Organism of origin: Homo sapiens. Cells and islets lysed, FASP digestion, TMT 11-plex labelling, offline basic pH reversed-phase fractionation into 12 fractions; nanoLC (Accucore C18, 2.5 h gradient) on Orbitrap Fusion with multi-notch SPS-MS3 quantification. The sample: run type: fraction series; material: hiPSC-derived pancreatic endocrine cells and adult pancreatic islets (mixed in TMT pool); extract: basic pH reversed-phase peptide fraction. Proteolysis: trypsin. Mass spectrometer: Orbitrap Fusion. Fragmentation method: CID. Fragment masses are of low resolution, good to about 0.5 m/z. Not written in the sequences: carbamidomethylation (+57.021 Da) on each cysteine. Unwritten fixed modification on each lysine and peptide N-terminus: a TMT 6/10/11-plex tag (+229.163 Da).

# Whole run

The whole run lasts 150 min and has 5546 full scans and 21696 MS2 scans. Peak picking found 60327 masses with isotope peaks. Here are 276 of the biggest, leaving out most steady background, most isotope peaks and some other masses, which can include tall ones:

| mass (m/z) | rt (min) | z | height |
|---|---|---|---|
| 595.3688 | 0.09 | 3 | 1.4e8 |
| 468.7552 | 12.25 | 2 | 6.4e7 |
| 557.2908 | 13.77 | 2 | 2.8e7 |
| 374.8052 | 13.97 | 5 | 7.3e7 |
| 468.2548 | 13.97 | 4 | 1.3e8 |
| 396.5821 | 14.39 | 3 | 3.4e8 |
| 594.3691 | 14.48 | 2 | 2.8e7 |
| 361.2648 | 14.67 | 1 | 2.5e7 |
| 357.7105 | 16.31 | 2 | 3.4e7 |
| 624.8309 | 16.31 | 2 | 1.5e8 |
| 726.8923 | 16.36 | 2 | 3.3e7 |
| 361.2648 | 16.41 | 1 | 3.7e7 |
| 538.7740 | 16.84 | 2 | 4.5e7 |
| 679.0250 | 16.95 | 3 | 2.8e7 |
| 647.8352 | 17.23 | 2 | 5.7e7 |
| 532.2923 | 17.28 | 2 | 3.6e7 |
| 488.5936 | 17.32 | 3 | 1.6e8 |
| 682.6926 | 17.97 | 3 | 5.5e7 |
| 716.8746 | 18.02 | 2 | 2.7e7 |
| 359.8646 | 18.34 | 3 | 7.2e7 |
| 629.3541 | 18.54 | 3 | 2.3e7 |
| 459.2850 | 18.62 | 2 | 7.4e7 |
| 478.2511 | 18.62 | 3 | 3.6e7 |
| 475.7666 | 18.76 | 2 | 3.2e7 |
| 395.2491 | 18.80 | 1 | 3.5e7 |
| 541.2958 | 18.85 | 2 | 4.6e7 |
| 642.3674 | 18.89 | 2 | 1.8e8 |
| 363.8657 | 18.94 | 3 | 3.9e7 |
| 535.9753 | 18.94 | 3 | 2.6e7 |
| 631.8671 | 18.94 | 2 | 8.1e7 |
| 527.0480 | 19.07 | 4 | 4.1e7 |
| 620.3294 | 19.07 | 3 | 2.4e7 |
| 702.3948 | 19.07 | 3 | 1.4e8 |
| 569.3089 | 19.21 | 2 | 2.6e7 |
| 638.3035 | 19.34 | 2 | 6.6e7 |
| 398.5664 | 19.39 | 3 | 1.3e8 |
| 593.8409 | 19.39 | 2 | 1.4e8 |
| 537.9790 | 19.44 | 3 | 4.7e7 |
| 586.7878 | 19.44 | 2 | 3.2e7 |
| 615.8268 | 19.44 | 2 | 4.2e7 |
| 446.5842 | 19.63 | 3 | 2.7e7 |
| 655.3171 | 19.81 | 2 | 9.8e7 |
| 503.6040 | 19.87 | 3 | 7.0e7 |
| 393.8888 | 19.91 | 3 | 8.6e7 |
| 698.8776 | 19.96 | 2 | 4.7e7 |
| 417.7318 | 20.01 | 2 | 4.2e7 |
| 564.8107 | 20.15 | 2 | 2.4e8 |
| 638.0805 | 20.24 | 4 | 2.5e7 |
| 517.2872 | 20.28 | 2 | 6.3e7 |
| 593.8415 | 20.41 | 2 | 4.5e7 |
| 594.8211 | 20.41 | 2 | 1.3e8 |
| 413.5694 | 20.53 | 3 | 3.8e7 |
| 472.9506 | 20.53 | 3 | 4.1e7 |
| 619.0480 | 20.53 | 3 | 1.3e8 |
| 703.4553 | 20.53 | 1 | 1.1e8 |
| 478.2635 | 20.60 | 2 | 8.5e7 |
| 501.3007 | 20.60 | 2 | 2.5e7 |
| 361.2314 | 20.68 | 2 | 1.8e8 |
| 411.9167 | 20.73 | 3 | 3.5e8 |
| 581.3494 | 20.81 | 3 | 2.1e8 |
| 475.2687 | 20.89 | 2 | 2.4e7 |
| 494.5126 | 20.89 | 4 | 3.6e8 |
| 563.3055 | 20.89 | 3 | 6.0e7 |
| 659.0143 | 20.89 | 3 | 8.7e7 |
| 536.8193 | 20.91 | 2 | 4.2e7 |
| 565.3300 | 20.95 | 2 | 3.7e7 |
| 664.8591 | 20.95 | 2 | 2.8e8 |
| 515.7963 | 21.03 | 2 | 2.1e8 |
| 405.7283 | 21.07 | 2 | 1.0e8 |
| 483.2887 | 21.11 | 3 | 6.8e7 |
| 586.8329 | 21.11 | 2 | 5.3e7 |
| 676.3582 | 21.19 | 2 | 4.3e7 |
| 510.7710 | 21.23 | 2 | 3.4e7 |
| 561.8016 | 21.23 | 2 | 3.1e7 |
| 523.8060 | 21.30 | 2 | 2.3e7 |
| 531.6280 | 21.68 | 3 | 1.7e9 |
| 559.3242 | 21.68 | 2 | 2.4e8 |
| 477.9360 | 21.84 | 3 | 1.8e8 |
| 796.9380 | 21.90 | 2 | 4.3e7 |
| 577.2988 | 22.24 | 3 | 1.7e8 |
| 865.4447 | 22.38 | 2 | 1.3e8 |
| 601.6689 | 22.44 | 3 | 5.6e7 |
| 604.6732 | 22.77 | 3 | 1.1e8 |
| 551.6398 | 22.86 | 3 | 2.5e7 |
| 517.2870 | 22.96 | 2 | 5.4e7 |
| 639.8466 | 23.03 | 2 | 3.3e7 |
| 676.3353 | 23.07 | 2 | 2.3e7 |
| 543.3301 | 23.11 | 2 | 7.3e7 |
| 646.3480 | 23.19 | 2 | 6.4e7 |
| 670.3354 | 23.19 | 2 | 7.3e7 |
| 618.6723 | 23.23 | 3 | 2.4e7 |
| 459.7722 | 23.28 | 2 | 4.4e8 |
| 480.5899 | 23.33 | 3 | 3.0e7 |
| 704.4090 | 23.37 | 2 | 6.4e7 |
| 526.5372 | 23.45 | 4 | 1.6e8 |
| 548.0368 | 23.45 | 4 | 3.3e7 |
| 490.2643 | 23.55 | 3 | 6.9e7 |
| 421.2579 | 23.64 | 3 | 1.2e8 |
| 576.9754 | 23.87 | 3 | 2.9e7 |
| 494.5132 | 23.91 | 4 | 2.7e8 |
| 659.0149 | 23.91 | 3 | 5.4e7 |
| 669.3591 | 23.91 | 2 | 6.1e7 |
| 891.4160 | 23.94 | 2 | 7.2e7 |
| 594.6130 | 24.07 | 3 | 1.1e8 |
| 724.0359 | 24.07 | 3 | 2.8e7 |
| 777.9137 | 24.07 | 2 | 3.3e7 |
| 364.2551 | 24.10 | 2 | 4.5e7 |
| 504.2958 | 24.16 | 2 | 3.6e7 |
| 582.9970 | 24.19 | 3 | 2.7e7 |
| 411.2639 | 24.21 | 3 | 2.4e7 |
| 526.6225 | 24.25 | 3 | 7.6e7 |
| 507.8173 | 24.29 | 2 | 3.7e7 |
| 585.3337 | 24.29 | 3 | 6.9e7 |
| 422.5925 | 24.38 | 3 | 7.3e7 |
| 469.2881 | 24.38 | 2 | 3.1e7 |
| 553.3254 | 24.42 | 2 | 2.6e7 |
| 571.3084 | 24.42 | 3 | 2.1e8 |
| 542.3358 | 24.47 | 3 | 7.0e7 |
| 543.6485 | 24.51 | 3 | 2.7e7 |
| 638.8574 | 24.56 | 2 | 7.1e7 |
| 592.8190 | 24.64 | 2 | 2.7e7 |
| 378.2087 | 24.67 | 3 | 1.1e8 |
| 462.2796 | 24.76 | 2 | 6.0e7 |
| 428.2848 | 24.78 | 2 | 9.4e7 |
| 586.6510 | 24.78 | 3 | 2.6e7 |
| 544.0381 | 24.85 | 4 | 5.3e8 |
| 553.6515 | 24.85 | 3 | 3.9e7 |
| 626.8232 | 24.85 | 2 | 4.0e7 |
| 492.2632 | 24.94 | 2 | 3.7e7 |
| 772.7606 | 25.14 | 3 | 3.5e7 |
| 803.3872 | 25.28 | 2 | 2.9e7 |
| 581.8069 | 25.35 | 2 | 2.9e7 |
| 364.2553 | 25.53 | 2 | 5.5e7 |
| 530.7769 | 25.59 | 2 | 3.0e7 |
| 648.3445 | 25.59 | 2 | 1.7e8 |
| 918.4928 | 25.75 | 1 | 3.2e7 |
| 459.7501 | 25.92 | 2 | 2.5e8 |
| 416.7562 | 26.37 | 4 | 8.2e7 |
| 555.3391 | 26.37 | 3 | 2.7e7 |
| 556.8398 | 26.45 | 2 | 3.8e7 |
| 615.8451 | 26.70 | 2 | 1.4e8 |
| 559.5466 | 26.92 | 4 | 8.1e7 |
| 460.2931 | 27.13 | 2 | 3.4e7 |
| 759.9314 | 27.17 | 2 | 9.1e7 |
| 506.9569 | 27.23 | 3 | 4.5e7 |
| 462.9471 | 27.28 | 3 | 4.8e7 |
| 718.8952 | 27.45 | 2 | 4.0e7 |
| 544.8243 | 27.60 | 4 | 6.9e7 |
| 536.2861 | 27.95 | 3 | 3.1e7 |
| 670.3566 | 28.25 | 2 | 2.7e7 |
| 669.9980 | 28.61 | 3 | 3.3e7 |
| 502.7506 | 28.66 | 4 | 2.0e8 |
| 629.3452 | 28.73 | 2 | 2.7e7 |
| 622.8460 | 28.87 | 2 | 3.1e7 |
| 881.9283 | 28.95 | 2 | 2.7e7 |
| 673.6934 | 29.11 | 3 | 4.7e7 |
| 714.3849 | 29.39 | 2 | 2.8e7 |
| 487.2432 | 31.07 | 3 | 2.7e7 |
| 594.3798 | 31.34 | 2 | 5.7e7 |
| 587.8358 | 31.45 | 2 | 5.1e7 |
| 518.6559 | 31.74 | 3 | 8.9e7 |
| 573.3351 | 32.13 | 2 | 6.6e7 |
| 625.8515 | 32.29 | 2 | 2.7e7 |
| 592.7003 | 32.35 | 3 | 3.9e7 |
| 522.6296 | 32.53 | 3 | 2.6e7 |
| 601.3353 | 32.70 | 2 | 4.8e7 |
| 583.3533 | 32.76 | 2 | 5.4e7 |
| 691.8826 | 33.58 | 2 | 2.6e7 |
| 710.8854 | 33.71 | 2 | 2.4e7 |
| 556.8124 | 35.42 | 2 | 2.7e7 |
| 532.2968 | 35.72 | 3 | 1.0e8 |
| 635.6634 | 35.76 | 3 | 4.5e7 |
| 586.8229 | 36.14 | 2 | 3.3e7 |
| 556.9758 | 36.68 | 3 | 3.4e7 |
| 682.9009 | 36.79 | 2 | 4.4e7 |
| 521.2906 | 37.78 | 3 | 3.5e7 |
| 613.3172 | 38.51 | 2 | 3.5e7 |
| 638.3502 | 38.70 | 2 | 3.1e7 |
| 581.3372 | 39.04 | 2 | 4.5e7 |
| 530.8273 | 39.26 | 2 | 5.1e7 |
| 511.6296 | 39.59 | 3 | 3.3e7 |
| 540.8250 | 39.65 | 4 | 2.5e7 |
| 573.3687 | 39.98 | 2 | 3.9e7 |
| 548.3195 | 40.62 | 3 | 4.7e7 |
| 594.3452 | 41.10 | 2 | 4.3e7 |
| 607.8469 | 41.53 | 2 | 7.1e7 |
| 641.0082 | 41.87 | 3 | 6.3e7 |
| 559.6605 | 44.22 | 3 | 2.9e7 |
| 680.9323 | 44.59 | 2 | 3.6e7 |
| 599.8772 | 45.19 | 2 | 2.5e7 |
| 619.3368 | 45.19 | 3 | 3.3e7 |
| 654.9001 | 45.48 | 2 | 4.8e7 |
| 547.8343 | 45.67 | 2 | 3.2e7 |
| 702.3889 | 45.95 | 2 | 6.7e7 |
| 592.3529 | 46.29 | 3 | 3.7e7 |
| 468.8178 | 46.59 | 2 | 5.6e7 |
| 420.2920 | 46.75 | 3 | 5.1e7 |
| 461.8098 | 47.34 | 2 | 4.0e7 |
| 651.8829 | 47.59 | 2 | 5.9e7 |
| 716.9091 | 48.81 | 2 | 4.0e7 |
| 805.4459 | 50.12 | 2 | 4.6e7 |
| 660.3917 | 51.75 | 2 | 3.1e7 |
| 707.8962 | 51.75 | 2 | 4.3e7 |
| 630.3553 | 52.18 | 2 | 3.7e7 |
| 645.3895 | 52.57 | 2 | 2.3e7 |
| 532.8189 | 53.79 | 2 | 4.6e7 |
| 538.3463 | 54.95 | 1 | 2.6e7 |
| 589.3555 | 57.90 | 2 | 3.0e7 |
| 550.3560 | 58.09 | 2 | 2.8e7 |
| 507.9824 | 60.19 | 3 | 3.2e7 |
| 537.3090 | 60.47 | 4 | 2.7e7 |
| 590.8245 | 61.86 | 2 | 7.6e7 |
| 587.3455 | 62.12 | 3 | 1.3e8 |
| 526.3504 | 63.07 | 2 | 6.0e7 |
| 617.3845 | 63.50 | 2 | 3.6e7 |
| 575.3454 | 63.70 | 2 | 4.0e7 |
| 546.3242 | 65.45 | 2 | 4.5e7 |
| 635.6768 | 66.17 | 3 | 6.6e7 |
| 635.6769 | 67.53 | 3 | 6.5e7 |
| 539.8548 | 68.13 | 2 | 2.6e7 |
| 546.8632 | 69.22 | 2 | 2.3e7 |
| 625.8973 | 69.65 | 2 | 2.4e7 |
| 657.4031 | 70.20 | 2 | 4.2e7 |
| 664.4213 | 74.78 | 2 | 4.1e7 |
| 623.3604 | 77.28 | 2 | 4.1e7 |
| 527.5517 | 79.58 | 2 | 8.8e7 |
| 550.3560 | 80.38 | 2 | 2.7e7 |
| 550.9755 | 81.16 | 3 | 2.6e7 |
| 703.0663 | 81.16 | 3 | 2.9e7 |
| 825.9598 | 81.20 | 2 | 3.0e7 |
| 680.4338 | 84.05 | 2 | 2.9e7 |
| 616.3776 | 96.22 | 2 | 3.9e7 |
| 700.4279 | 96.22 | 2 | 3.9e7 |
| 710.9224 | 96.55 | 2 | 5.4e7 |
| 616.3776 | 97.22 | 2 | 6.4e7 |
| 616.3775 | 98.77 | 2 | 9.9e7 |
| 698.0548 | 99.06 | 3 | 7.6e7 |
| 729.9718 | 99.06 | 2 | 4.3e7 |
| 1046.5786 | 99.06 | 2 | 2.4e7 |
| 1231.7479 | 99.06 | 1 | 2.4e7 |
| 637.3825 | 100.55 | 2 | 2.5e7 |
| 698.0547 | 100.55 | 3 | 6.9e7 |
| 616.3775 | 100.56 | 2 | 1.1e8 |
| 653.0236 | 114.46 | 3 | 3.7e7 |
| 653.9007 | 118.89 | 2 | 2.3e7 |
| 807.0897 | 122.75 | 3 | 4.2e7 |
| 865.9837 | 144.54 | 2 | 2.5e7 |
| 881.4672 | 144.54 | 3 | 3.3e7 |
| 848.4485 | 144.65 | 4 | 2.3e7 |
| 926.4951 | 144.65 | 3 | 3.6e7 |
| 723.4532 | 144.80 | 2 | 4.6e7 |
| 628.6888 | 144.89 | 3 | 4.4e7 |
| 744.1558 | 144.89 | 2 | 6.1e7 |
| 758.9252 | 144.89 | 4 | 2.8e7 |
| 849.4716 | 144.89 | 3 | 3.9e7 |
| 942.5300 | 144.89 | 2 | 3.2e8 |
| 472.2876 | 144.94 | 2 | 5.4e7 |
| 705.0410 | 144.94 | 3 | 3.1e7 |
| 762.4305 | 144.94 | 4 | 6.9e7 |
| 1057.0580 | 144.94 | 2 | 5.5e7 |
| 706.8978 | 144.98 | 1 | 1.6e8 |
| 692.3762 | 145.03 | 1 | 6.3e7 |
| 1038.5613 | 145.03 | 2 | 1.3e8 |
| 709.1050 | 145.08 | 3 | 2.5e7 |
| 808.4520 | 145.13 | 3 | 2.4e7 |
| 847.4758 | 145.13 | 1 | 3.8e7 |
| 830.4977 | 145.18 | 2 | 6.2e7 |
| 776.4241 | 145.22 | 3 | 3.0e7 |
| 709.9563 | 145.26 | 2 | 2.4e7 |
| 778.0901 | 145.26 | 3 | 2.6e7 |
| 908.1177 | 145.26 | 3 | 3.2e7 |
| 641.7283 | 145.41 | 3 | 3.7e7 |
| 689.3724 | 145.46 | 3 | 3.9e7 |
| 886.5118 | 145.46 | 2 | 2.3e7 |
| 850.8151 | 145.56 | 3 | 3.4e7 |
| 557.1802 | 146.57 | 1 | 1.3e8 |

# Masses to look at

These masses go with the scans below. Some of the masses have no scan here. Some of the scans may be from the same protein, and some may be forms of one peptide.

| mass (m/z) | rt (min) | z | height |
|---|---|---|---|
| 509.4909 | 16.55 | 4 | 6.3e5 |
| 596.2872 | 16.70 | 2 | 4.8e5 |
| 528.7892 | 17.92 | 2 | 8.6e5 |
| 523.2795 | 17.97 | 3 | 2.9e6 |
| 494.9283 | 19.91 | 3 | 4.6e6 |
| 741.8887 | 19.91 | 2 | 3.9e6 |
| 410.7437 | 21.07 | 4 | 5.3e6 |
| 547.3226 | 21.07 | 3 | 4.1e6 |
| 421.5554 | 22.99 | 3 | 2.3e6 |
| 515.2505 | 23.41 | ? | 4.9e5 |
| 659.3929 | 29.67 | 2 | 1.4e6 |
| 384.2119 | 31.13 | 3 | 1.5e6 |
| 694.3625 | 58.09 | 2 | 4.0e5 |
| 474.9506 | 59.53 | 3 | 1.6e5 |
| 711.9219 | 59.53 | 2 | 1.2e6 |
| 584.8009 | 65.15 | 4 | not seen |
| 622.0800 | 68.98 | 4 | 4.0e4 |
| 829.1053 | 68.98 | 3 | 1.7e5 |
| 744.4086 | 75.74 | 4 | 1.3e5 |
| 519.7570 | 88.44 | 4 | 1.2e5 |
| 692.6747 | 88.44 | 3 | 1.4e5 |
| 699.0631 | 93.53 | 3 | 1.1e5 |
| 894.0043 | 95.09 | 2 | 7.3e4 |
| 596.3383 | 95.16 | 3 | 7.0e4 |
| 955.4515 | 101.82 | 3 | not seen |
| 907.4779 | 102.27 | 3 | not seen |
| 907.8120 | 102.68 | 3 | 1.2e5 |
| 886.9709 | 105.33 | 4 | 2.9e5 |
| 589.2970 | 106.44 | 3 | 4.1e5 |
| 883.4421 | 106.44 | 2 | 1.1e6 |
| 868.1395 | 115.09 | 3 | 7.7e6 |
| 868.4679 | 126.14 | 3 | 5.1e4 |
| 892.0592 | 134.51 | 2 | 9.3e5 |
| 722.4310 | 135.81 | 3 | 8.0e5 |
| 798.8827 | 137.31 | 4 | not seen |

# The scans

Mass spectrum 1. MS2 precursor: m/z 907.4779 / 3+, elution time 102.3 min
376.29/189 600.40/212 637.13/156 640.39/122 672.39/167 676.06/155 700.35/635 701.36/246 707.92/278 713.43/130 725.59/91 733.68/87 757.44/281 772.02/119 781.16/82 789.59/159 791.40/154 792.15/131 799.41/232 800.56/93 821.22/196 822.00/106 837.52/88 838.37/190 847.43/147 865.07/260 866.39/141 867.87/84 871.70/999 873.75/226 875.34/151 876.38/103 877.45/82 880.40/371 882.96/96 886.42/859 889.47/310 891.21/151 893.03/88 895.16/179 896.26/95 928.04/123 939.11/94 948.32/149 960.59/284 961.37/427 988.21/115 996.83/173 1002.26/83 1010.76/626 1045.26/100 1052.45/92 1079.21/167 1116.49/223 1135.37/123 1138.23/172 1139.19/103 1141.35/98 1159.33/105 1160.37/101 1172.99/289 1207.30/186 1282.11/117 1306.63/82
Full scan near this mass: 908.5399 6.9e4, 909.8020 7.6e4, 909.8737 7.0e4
Best match: AGPSYSM(+15.99)PVHAAVQMTTEQLK (confidence 0.99)
Protein: Helicase-like transcription factor (HLTF, Q14527)
Explained peaks: 376.29: y1, 847.43: y5, 1306.63: y9, 1135.37: b9, 637.13: b10^2, 672.39: b11^2, 707.92: b12^2, 757.44: b13^2, 988.21: b17^2, 1052.45: b18^2, 1116.49: b19^2, 600.40: y3-17

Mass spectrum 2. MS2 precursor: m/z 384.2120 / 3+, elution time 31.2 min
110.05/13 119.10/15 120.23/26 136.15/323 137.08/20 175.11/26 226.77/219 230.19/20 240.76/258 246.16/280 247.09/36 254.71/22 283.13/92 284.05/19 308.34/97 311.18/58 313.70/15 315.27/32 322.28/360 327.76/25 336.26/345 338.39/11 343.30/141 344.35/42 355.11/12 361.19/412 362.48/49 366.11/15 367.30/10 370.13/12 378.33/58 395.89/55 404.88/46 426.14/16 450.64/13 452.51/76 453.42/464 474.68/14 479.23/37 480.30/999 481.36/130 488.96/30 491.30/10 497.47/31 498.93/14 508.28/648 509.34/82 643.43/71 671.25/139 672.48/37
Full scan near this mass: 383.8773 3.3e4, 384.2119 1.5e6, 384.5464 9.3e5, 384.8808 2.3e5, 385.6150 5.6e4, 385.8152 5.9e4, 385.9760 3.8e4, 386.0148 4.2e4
Best match: LHYFN(+0.98)AR (confidence 0.85) or another sequence or form (confidence 0.15)
Protein: Glutathione S-transferase A1 (GSTA1, P08263)
Explained peaks: 175.11: y1, 246.16: y2, 361.19: y3, 508.28: y4, 254.71: y4^2, 671.25: y5, 336.26: y5^2, 404.88: y6^2, 343.30: b1, 480.30: b2, 240.76: b2^2, 643.43: b3, 322.28: b3^2, 453.42: b5^2, 488.96: b6^2, 315.27: a1, 120.23: immonium F, 136.15: immonium Y, 481.36: b2 M+1, 509.34: y4 M+1

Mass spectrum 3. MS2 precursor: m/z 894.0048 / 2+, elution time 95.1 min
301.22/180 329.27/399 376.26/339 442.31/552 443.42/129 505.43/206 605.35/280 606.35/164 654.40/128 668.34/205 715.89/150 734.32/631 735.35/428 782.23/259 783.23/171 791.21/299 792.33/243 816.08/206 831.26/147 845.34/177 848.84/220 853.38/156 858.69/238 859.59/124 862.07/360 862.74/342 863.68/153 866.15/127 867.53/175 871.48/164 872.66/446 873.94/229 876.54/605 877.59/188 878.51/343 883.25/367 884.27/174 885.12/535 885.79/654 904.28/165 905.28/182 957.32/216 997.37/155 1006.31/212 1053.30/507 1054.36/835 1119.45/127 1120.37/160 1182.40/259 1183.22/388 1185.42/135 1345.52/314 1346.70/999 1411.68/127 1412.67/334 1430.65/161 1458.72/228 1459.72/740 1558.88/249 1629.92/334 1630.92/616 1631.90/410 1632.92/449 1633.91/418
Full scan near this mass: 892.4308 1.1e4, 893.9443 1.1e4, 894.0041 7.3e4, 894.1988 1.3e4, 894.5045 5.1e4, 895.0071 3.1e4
Best match: VIYEGLTNYEK (confidence 0.99)
Protein: Transformation/transcription domain-associated protein (TRRAP, Q9Y4A5)
Explained peaks: 376.26: y1, 505.43: y2, 668.34: y3, 782.23: y4, 883.25: y5, 1053.30: y7, 1182.40: y8, 1345.52: y9, 1458.72: y10, 329.27: b1, 442.31: b2, 605.35: b3, 734.32: b4, 791.21: b5, 904.28: b6, 1119.45: b8, 1411.68: b10, 301.22: a1, 885.12: parent-18^2, 885.79: parent-17^2, 443.42: b2 M+1, 884.27: y5 M+1

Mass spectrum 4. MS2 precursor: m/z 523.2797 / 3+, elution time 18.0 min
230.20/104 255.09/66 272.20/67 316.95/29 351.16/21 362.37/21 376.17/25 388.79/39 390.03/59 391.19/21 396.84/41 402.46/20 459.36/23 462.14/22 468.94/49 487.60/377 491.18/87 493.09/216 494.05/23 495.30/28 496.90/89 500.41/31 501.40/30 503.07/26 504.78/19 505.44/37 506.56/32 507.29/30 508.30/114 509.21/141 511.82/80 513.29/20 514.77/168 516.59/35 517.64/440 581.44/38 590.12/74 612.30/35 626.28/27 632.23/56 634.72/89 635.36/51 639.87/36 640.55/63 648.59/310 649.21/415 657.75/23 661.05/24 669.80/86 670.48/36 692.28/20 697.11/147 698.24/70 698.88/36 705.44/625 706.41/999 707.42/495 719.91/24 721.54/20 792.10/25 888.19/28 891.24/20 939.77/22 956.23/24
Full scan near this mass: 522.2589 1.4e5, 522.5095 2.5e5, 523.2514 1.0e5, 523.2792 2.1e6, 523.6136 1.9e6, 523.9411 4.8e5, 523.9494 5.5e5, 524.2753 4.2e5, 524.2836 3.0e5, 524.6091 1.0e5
Best match: CQNCFKPR (confidence 0.99)
Protein: Myosin phosphatase Rho-interacting protein (MPRIP, Q6WCQ1)
Explained peaks: 272.20: y2, 388.79: y4^2, 468.94: y5^2, 390.03: b1, 632.23: b3, 649.21: b6^2, 697.11: b7^2, 517.64: parent-18^3, 391.19: b1 M+1

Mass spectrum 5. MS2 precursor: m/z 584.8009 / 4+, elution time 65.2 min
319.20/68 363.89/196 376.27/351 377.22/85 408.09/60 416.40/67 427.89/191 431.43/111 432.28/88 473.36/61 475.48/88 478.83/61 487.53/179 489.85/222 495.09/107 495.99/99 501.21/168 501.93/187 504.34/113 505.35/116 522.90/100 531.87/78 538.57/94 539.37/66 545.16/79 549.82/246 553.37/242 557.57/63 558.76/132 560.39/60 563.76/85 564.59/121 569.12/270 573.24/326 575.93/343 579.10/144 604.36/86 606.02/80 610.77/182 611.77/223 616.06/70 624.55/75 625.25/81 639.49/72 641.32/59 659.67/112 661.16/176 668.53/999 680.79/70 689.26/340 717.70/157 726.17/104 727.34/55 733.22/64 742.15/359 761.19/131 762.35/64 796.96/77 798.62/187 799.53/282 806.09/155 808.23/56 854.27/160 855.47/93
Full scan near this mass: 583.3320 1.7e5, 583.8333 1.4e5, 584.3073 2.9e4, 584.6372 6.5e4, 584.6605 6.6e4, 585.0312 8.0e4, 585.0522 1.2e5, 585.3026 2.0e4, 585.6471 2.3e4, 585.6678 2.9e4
Best match: WYM(+15.99)QFDDDEKQK (confidence 0.99)
Protein: AP-2 complex subunit sigma (AP2S1, P53680)
Explained peaks: 376.27: y1, 504.34: y2, 431.43: y3^2, 553.37: y5^2, 610.77: y6^2, 668.53: y7^2, 742.15: y8^2, 806.09: y9^2, 579.10: b2, 726.17: b3, 854.27: b4, 558.76: b6^2, 377.22: y1 M+1, 727.34: b3 M+1

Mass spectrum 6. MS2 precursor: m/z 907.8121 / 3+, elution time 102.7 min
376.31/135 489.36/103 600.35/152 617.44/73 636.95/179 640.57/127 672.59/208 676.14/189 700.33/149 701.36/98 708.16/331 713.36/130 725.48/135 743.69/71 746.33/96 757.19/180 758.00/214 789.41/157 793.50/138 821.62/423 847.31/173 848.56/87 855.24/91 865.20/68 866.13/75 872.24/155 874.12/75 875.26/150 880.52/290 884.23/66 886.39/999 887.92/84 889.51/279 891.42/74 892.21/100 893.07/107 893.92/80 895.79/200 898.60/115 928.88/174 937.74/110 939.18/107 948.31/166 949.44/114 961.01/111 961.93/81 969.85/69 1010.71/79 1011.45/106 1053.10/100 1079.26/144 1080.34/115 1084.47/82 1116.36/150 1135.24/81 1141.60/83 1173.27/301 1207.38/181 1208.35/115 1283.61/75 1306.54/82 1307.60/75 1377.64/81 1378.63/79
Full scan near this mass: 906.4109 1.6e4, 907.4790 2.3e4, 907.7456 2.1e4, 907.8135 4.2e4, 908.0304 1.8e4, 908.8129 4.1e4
Best match: AGPSYSM(+15.99)PVHAAVQMTTEQLK picked at isotope +1 (confidence 0.90) or AGP(+15.99)SYSMPVHAAVQMTTEQLK picked at isotope +1 (confidence 0.10)
The site of the modification is ambiguous.
Protein: Helicase-like transcription factor (HLTF, Q14527)
Explained peaks for the leading candidate: 376.31: y1, 489.36: y2, 617.44: y3, 746.33: y4, 847.31: y5, 948.31: y6, 1079.26: y7, 1207.38: y8, 1306.54: y9, 1377.64: y10, 793.50: y12^2, 891.42: y14^2, 939.18: b7, 1135.24: b9, 636.95: b10^2, 708.16: b12^2, 757.19: b13^2, 821.62: b14^2, 937.74: b16^2, 1116.36: b19^2, 1173.27: b20^2, 672.59: b11^2 or y16^3, 949.44: y6 M+1, 1080.34: y7 M+1, 1208.35: y8 M+1, 1307.60: y9 M+1, 1378.63: y10 M+1

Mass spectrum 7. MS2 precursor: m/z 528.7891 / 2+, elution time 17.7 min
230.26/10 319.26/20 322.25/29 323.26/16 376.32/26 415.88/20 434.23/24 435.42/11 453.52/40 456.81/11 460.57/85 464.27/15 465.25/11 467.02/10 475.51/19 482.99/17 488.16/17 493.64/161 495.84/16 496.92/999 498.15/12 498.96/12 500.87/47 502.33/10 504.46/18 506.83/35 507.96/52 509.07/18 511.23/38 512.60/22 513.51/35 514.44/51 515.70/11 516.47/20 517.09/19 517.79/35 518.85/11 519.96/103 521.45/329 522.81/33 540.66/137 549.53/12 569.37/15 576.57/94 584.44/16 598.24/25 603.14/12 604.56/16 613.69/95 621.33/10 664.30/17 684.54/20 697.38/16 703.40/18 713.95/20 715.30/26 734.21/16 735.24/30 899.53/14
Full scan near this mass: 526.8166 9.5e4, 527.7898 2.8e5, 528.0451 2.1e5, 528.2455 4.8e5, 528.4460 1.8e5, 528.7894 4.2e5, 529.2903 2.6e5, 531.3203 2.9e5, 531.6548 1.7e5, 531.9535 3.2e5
Best match: VSTFAM(+15.99)R (confidence 0.90)
Protein: Acyl-coenzyme A thioesterase MBLAC2 (MBLAC2, Q68D91)
Explained peaks: 322.25: y2, 540.66: y4, 376.32: y3-17, 519.96: parent-18^2

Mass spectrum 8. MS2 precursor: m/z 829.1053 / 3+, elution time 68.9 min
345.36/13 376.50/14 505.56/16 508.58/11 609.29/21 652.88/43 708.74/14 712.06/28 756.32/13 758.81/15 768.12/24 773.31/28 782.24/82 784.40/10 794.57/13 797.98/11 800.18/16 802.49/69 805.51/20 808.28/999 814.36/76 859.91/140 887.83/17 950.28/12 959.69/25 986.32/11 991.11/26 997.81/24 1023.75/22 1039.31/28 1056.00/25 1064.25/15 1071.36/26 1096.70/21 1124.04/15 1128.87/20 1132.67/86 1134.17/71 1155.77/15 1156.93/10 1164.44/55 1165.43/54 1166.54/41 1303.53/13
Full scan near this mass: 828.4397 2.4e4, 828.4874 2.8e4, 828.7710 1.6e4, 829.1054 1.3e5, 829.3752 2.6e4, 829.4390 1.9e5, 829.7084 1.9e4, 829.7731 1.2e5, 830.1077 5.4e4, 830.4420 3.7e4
Best match: DM(+15.99)GYGNWISKPQEEK (confidence 0.99)
Protein: Double-stranded RNA-specific adenosine deaminase (ADAR, P55265)
Explained peaks: 652.88: y7^2, 997.81: y13^2, 1071.36: y14^2, 991.11: b13^2, 1164.44: b8-18

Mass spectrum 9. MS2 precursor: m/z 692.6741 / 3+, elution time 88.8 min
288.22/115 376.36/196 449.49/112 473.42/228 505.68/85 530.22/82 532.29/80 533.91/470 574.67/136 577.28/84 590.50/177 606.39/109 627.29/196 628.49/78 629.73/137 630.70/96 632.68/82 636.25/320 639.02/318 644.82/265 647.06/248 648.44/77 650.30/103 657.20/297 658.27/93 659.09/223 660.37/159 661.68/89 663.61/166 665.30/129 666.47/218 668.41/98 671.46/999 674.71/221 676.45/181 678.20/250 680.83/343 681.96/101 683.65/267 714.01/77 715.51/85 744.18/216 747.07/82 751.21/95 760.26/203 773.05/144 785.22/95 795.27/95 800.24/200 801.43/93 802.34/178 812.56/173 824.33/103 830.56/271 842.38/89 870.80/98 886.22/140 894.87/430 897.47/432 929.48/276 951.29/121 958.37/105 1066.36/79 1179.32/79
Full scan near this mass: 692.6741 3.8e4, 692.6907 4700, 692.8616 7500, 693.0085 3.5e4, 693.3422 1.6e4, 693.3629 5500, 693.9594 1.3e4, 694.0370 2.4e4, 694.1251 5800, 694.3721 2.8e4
Best match: MFYEEHLHLDDEIR (confidence 0.99)
Protein: Acireductone dioxygenase (ADI1, Q9BV57)
Explained peaks: 288.22: y2, 532.29: y4, 647.06: y5, 760.26: y6, 897.47: y7, 449.49: y7^2, 505.68: y8^2, 574.67: y9^2, 639.02: y10^2, 785.22: y12^2, 671.46: b3, 800.24: b4, 929.48: b5, 1066.36: b6, 533.91: b6^2, 1179.32: b7, 590.50: b7^2, 659.09: b8^2, 715.51: b9^2, 773.05: b10^2, 830.56: b11^2, 894.87: b12^2, 951.29: b13^2, 801.43: b4 M+1

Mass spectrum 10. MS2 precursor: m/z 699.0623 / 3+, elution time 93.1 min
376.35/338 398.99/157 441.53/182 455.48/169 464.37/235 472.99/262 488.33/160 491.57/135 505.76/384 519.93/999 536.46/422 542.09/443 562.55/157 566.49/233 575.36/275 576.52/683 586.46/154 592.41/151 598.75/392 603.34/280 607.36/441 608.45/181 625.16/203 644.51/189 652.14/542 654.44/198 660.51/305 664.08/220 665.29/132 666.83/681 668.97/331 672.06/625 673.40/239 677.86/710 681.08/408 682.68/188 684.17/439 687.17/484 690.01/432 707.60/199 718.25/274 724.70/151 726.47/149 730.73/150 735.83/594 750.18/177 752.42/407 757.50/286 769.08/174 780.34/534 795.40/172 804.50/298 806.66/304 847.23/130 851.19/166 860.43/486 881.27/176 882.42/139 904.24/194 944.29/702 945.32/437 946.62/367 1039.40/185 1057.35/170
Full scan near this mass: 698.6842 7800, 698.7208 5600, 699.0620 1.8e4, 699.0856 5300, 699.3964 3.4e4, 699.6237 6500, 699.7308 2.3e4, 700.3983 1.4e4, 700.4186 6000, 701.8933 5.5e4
Best match: RQQPGIELPETELSLR (confidence 0.98)
Protein: Zinc finger protein 512 (ZNF512, Q96ME7)
Explained peaks: 488.33: y4, 472.99: y8^2, 398.99: b5^2, 455.48: b6^2, 519.93: b7^2, 576.52: b8^2, 625.16: b9^2, 804.50: b12^2

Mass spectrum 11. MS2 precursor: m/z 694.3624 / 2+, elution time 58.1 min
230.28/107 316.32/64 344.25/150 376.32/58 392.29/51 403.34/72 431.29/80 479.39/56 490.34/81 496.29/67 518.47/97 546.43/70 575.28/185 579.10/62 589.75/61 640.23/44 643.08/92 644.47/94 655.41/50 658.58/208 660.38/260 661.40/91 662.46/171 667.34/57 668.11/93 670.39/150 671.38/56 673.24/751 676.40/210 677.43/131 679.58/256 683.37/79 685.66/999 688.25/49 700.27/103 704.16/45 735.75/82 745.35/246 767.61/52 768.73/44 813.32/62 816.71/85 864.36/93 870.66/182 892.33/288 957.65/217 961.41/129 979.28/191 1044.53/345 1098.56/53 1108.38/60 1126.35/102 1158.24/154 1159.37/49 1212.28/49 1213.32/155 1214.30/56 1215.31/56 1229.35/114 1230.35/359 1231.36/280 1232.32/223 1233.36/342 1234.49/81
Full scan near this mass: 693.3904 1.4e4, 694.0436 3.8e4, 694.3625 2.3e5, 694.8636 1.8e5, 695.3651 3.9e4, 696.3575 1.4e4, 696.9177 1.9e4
Best match: NSSGLGFSFSR (confidence 0.99)
Protein: Tyrosine-protein phosphatase non-receptor type 13 (PTPN13, Q12923)
Explained peaks: 496.29: y4, 643.08: y5, 700.27: y6, 813.32: y7, 870.66: y8, 957.65: y9, 1044.53: y10, 344.25: b1, 431.29: b2, 518.47: b3, 575.28: b4, 688.25: b5, 745.35: b6, 892.33: b7, 392.29: y3-17, 683.37: y6-17, 670.39: b5-18, 961.41: b8-18, 316.32: a1, 403.34: a2, 490.34: a3, 660.38: a5, 1098.56: a9, 685.66: parent-18^2

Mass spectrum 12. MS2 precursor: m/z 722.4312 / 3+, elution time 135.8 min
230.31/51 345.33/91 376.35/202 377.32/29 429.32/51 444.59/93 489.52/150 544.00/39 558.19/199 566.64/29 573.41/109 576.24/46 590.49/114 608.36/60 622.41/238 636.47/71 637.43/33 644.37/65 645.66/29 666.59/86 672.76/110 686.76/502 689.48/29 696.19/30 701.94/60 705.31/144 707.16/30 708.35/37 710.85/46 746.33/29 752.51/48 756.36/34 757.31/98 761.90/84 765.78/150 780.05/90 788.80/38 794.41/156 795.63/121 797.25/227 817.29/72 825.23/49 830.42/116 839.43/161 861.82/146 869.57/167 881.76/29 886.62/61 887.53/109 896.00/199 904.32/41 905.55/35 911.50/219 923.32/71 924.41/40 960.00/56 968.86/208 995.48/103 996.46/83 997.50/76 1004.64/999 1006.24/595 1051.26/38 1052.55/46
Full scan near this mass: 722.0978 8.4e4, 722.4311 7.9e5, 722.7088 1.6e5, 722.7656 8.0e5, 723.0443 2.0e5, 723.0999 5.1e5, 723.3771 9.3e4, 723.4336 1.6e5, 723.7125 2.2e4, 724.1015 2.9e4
Best match: DVEALKQEASFLK (confidence 0.99)
Protein: Conserved oligomeric Golgi complex subunit 7 (COG7, P83436)
Explained peaks: 376.35: y1, 489.52: y2, 636.47: y3, 794.41: y5, 705.31: y8^2, 761.90: y9^2, 797.25: y10^2, 861.82: y11^2, 911.50: y12^2, 345.33: b1, 573.41: b3, 644.37: b4, 558.19: b6^2, 686.76: b8^2, 765.78: b10^2, 839.43: b11^2, 896.00: b12^2, 757.31: b5 or b10-17^2, 377.32: y1 M+1, 637.43: y3 M+1

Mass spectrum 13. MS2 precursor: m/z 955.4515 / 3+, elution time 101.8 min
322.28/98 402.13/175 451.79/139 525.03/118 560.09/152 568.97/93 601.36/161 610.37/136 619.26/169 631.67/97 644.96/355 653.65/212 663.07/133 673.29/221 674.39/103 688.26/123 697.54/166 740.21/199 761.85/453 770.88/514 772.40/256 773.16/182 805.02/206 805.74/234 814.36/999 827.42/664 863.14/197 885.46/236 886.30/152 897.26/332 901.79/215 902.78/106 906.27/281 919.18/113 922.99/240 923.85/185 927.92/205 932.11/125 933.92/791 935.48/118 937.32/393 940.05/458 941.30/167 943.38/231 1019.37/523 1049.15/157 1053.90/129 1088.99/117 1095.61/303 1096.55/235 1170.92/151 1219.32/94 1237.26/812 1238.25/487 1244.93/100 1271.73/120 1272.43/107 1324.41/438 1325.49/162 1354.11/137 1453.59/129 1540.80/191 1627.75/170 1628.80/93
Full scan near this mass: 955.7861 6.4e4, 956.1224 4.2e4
Best match: TYHGDVFSTSSESPSIISSESDFR (confidence 0.99)
Protein: Tyrosine-protein phosphatase non-receptor type 13 (PTPN13, Q12923)
Explained peaks: 740.21: y6, 827.42: y7, 940.05: y8, 1453.59: y13, 1088.99: y20^2, 688.26: b4, 402.13: b5^2, 451.79: b6^2, 1049.15: b7, 525.03: b7^2, 568.97: b8^2, 863.14: b14^2, 906.27: b15^2, 1019.37: b17^2, 1170.92: b20^2, 1271.73: b22^2, 897.26: b15-18^2, 1053.90: b18-18^2, 619.26: b9^2 or y11^2, 653.65: y12-18^2 or b10-18^2, 663.07: y12^2 or b10^2, 761.85: b12-18^2 or y14-18^2, 770.88: y14^2 or b12^2, 814.36: y15^2 or b13^2, 1219.32: b9-18 or y11-18, 1237.26: y11 or b9, 1324.41: y12 or b10, 1627.75: y15 or b13

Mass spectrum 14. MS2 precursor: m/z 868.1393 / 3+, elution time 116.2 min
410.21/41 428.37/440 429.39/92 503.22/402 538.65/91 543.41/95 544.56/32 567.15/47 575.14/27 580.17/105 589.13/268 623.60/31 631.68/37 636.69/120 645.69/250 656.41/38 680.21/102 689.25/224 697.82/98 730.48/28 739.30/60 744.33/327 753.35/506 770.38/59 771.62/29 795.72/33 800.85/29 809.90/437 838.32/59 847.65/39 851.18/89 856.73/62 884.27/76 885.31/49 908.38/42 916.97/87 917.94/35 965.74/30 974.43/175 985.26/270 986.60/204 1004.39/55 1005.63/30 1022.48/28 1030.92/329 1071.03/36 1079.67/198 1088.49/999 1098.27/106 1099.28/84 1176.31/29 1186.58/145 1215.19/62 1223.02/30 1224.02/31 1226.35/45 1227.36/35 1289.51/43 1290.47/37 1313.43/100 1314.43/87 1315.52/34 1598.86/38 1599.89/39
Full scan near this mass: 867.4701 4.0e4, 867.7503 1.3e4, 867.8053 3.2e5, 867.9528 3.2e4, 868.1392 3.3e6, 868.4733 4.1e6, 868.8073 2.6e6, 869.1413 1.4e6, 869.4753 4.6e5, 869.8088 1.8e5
Best match: KACADATLSQITNNIDPVGR (confidence 0.99)
Protein: Guanine nucleotide-binding protein G(I)/G(S)/G(T) subunit beta-1 (GNB1, P62873)
Explained peaks: 428.37: y4, 770.38: y7, 884.27: y8, 985.26: y9, 1098.27: y10, 1226.35: y11, 1313.43: y12, 1004.39: b5, 503.22: b5^2, 538.65: b6^2, 1176.31: b7, 589.13: b7^2, 1289.51: b8, 645.69: b8^2, 689.25: b9^2, 753.35: b10^2, 809.90: b11^2, 916.97: b13^2, 974.43: b14^2, 1030.92: b15^2, 1088.49: b16^2, 1186.58: b18^2, 744.33: b10-17^2 or b10-18^2, 851.18: b12-18^2 or b12-17^2, 429.39: y4 M+1, 885.31: y8 M+1, 1099.28: y10 M+1, 1227.36: y11 M+1, 1290.47: b8 M+1, 1314.43: y12 M+1

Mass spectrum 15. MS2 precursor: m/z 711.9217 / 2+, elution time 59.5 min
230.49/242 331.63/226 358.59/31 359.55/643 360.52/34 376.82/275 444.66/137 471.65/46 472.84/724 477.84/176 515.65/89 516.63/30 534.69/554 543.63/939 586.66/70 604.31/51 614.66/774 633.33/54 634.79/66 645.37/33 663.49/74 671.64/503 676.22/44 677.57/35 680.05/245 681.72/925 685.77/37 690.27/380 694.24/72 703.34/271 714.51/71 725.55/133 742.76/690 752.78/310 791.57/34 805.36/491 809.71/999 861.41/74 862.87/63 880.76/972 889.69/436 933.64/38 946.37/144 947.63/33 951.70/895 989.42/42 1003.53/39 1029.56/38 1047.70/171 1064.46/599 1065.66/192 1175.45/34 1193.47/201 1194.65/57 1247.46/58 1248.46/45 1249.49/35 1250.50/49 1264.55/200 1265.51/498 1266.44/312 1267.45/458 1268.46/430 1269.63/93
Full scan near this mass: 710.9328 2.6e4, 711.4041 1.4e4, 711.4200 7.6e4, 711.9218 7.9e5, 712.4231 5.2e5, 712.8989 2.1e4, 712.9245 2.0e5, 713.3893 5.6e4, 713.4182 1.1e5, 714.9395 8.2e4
Best match: ELAAGAFGTK (confidence 0.99)
Protein: Helicase-like transcription factor (HLTF, Q14527)
Explained peaks: 534.69: y3, 681.72: y4, 752.78: y5, 809.71: y6, 880.76: y7, 951.70: y8, 359.55: b1, 543.63: b3, 614.66: b4, 671.64: b5, 742.76: b6, 889.69: b7, 1047.70: b9, 358.59: y1-18, 862.87: y7-18, 331.63: a1, 444.66: a2, 515.65: a3, 586.66: a4, 703.34: parent-18^2, 360.52: b1 M+1

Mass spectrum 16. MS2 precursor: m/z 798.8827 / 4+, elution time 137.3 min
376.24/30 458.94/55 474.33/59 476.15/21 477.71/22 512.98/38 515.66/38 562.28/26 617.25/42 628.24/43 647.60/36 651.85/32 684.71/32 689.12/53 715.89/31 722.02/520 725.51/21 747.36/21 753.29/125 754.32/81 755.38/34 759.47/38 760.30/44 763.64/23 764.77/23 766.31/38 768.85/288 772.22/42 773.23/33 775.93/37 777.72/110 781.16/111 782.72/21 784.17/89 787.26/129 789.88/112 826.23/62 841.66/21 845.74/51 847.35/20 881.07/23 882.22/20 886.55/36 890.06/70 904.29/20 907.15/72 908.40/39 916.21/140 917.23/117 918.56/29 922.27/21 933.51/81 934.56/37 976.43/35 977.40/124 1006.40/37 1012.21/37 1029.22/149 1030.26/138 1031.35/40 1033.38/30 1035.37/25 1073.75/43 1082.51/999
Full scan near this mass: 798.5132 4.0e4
Best match: DFFNYLPLSSQDPAPVRECHDPSDR picked at isotope +1 (confidence 0.90)
Protein: Propionyl-CoA carboxylase beta chain, mitochondrial (PCCB, P05166)
Explained peaks: 768.85: y13^2, 933.51: y16^2, 977.40: y17^2, 1033.38: y18^2, 722.02: y19^3, 753.29: b4, 916.21: b5, 1029.22: b6

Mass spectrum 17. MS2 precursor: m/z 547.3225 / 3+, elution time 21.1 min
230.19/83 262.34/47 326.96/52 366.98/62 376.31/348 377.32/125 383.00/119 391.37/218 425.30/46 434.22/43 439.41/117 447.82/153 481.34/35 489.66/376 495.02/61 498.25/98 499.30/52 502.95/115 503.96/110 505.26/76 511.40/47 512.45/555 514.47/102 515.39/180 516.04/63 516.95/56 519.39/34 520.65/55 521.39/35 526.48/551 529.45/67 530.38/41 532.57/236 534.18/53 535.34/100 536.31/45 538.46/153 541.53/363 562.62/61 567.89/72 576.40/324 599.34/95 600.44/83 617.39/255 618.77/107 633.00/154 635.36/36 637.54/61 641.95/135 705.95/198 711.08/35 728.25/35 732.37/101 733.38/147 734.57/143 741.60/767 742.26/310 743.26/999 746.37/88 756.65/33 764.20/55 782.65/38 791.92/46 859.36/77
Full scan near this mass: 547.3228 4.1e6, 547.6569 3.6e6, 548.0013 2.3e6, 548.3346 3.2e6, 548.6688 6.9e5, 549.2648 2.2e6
Best match: HREELEQLK (confidence 0.99)
Protein: Deubiquitinase OTUD6B (OTUD6B, Q8N6M0)
Explained peaks: 376.31: y1, 489.66: y2, 617.39: y3, 746.37: y4, 495.02: y6^2, 637.54: y8^2, 391.37: b4^2, 447.82: b5^2, 512.45: b6^2, 576.40: b7^2, 633.00: b8^2, 599.34: y3-18, 635.36: b3-17, 541.53: parent-18^3, 377.32: y1 M+1

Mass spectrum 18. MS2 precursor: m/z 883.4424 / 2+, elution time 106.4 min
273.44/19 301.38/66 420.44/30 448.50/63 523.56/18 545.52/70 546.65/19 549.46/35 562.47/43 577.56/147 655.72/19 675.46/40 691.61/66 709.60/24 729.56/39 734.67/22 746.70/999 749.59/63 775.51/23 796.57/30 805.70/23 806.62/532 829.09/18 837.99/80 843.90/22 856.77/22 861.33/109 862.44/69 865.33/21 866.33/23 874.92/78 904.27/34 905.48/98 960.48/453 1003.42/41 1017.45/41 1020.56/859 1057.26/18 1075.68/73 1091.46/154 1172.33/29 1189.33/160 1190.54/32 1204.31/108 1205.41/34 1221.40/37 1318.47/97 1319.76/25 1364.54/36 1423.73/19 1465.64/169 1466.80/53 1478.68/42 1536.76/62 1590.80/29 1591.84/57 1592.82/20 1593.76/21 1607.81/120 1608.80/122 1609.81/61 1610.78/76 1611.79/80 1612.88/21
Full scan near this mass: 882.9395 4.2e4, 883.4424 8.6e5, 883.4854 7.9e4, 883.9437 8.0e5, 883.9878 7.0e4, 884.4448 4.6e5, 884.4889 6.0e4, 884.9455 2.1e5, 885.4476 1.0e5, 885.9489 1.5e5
Best match: AFENDVDALCNLR (confidence 0.99)
Protein: Propionyl-CoA carboxylase beta chain, mitochondrial (PCCB, P05166)
Explained peaks: 562.47: y4, 675.46: y5, 746.70: y6, 861.33: y7, 960.48: y8, 1075.68: y9, 1189.33: y10, 1318.47: y11, 1465.64: y12, 301.38: b1, 448.50: b2, 577.56: b3, 806.62: b5, 905.48: b6, 1020.56: b7, 1091.46: b8, 1364.54: b10, 1478.68: b11, 1591.84: b12, 729.56: y6-17, 1003.42: b7-17, 420.44: a2, 549.46: a3, 862.44: y7 M+1, 1466.80: y12 M+1, 1592.82: b12 M+1

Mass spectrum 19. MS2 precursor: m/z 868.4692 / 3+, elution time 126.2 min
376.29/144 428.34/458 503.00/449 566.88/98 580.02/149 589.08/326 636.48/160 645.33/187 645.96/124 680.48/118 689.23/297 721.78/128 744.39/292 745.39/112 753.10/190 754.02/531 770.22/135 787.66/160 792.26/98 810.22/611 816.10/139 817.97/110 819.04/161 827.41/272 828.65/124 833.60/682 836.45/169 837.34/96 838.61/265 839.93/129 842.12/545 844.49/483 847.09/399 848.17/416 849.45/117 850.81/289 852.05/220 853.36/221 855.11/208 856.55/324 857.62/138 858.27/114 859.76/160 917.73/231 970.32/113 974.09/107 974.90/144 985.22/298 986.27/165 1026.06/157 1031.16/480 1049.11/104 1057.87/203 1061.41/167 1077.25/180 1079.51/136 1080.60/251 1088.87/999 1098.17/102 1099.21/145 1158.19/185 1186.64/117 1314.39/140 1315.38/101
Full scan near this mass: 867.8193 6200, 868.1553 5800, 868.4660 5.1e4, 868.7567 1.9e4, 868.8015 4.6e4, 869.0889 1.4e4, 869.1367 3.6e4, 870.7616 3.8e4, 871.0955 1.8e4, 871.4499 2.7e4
Compared with scan 14, this peptide measures about 0.99 Da heavier. The peaks in common include that scan's b9^2, b10^2, b14^2, b15^2, b16^2, b18^2, y4 and y7.
Best match: KACADATLSQITN(+0.98)NIDPVGR (confidence 0.70) or KACADATLSQ(+0.98)ITNNIDPVGR (confidence 0.20)
The site of the modification is ambiguous.
Protein: Guanine nucleotide-binding protein G(I)/G(S)/G(T) subunit beta-1 (GNB1, P62873)
Explained peaks for the leading candidate: 428.34: y4, 770.22: y7, 858.27: y16^2, 503.00: b5^2, 589.08: b7^2, 645.33: b8^2, 689.23: b9^2, 753.10: b10^2, 917.73: b13^2, 974.90: b14^2, 1031.16: b15^2, 1088.87: b16^2, 1186.64: b18^2

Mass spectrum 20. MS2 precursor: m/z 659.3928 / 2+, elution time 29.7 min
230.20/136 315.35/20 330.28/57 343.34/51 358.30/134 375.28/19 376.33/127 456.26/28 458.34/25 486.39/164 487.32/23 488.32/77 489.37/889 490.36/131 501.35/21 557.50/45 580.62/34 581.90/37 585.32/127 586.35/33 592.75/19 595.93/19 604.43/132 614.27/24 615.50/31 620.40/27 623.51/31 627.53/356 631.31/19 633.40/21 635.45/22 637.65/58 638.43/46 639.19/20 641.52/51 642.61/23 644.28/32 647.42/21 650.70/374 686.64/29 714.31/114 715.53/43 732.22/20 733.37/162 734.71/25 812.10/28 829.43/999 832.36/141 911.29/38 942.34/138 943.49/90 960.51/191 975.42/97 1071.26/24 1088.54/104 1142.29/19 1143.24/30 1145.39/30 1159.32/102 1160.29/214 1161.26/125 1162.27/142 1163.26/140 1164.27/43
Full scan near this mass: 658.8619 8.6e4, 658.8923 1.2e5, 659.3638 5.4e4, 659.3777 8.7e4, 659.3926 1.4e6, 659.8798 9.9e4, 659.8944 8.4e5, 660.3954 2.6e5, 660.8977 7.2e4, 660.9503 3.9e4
Best match: QQVEDLK (confidence 0.99)
Protein: Upstream stimulatory factor 1 (USF1, P22415)
Explained peaks: 376.33: y1, 489.37: y2, 604.43: y3, 733.37: y4, 832.36: y5, 960.51: y6, 358.30: b1, 486.39: b2, 585.32: b3, 714.31: b4, 829.43: b5, 942.34: b6, 330.28: a1, 458.34: a2, 557.50: a3, 650.70: parent-18^2, 487.32: b2 M+1, 490.36: y2 M+1, 943.49: b6 M+1

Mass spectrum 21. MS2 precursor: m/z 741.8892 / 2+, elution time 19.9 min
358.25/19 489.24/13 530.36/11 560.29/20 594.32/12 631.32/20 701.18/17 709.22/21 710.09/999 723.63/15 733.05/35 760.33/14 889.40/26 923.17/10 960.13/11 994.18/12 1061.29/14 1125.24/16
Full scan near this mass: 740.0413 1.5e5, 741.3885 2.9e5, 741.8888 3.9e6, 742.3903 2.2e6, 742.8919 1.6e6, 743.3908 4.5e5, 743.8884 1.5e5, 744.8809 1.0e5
Best match: QMAAEEAM(+15.99)K (confidence 0.90)
Protein: Double-stranded RNA-specific adenosine deaminase (ADAR, P55265)
Explained peaks: 594.32: y3, 489.24: b2, 560.29: b3, 631.32: b4, 760.33: b5, 889.40: b6, 733.05: parent-18^2

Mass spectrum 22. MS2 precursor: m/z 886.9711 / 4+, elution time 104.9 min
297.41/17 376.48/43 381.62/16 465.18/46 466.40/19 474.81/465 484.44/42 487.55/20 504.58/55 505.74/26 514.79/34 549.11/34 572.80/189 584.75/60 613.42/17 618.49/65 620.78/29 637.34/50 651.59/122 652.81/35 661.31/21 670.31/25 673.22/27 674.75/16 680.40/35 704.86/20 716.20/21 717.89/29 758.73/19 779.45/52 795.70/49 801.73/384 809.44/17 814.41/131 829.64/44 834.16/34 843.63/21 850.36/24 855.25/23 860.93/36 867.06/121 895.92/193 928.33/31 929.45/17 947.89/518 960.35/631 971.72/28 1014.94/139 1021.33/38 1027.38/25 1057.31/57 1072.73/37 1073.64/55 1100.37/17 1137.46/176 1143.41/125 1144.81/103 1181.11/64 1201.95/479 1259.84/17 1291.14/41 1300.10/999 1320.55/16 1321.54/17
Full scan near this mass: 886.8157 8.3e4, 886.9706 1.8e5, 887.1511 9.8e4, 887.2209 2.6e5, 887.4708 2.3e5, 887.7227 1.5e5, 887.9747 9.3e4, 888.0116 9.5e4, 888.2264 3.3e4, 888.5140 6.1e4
Best match: NNEELVVSASCKEPEQEPVPAQFQK (confidence 0.99)
Protein: Zinc finger protein 512 (ZNF512, Q96ME7)
Explained peaks: 376.48: y1, 504.58: y2, 651.59: y3, 779.45: y4, 947.89: y6, 572.80: y8^2, 814.41: y12^2, 1057.31: y14^2, 1181.11: y16^2, 829.64: b5, 895.92: b12^2, 960.35: b13^2, 1201.95: b17^2, 1300.10: b19^2, 1137.46: y15^2 or b16^2

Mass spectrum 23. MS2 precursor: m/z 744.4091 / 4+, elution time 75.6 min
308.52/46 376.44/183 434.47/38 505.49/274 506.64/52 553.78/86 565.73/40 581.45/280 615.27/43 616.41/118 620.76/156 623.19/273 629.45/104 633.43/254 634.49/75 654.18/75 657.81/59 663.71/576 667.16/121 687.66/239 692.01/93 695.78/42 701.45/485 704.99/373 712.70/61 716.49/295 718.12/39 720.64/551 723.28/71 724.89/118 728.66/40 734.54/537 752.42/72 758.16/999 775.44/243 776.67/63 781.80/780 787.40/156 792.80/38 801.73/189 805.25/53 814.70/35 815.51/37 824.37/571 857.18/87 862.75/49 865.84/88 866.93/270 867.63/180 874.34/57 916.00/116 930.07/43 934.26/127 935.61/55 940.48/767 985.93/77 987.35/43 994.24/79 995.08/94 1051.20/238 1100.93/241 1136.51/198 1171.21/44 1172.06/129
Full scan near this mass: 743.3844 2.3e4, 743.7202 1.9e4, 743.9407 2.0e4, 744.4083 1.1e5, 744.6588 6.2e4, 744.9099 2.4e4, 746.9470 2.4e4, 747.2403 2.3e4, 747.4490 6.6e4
Best match: CATPLKDEERAEEIVAAQEK (confidence 0.99)
Protein: Transformation/transcription domain-associated protein (TRRAP, Q9Y4A5)
Explained peaks: 376.44: y1, 505.49: y2, 633.43: y3, 775.44: y5, 801.73: y12^2, 862.75: y19^3, 623.19: b7^2, 687.66: b8^2, 553.78: b10^3, 865.84: b11^2, 930.07: b12^2, 620.76: b12^3, 663.71: b13^3, 1051.20: b14^2, 701.45: b14^3, 1100.93: b15^2, 734.54: b15^3, 1136.51: b16^2, 758.16: b16^3, 1172.06: b17^2, 781.80: b17^3, 824.37: b18^3, 616.41: y3-17 or y14^3, 506.64: y2 M+1, 634.49: y3 M+1

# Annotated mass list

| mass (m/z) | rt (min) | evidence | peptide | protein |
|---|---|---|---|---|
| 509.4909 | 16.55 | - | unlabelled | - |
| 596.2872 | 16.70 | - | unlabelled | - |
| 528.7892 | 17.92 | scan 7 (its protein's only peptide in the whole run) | VSTFAM(+15.99)R | MBLAC2 (rests on one peptide) |
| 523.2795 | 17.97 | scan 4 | CQNCFKPR | MPRIP |
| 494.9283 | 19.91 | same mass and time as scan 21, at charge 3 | QMAAEEAM(+15.99)K | ADAR |
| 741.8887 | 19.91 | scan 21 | QMAAEEAM(+15.99)K | ADAR |
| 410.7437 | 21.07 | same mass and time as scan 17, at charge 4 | HREELEQLK | OTUD6B |
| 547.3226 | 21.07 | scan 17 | HREELEQLK | OTUD6B |
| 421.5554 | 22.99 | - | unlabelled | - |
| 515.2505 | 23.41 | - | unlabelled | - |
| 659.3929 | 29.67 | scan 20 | QQVEDLK | USF1 |
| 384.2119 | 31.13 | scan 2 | LHYFN(+0.98)AR | GSTA1 |
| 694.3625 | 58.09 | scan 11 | NSSGLGFSFSR | PTPN13 |
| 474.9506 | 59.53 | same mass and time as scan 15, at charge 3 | ELAAGAFGTK | HLTF |
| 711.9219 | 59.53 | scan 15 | ELAAGAFGTK | HLTF |
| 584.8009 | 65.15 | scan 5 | WYM(+15.99)QFDDDEKQK | AP2S1 |
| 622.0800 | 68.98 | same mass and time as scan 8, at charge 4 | DM(+15.99)GYGNWISKPQEEK | ADAR |
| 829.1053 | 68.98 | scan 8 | DM(+15.99)GYGNWISKPQEEK | ADAR |
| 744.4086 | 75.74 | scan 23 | CATPLKDEERAEEIVAAQEK | TRRAP |
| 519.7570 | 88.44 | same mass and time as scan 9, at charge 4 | MFYEEHLHLDDEIR | ADI1 |
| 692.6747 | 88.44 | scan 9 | MFYEEHLHLDDEIR | ADI1 |
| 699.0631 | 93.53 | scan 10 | RQQPGIELPETELSLR | ZNF512 |
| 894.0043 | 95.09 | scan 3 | VIYEGLTNYEK | TRRAP |
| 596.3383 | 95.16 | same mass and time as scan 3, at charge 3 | VIYEGLTNYEK | TRRAP |
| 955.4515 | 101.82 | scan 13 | TYHGDVFSTSSESPSIISSESDFR | PTPN13 |
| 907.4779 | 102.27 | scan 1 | AGPSYSM(+15.99)PVHAAVQMTTEQLK | HLTF |
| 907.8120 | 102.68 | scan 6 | AGPSYSM(+15.99)PVHAAVQMTTEQLK picked at isotope +1 (site uncertain) | HLTF |
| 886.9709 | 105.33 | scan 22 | NNEELVVSASCKEPEQEPVPAQFQK | ZNF512 |
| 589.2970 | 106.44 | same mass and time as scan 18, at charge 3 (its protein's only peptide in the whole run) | AFENDVDALCNLR | PCCB (rests on one peptide) |
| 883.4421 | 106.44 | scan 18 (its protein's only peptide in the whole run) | AFENDVDALCNLR | PCCB (rests on one peptide) |
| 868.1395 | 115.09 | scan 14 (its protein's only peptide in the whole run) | KACADATLSQITNNIDPVGR | GNB1 (rests on one peptide) |
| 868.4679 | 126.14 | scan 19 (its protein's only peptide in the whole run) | KACADATLSQITN(+0.98)NIDPVGR (site uncertain) | GNB1 (rests on one peptide) |
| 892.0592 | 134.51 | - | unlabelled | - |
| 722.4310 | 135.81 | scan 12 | DVEALKQEASFLK | COG7 |
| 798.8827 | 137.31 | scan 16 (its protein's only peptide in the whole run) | DFFNYLPLSSQDPAPVRECHDPSDR picked at isotope +1 | PCCB (rests on one peptide) |

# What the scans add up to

- Scans 1, 6 and 15: 2 peptides of Helicase-like transcription factor (HLTF, Q14527). These scans cover residues 191-211 and 979-988 of its 1009 residues.
- Scans 3 and 23: 2 peptides of Transformation/transcription domain-associated protein (TRRAP, Q9Y4A5). These scans cover residues 1217-1236 and 2249-2259 of its 3859 residues.
- Scans 8 and 21: 2 peptides of Double-stranded RNA-specific adenosine deaminase (ADAR, P55265). These scans cover residues 670-678 and 1205-1219 of its 1226 residues.
- Scans 10 and 22: 2 peptides of Zinc finger protein 512 (ZNF512, Q96ME7). These scans cover residues 507-522 and 530-554 of its 567 residues.
- Scans 11 and 13: 2 peptides of Tyrosine-protein phosphatase non-receptor type 13 (PTPN13, Q12923). These scans cover residues 406-429 and 1507-1517 of its 2485 residues.
- Scans 16 and 18: 2 peptides of Propionyl-CoA carboxylase beta chain, mitochondrial (PCCB, P05166). These scans cover residues 260-297 of its 539 residues.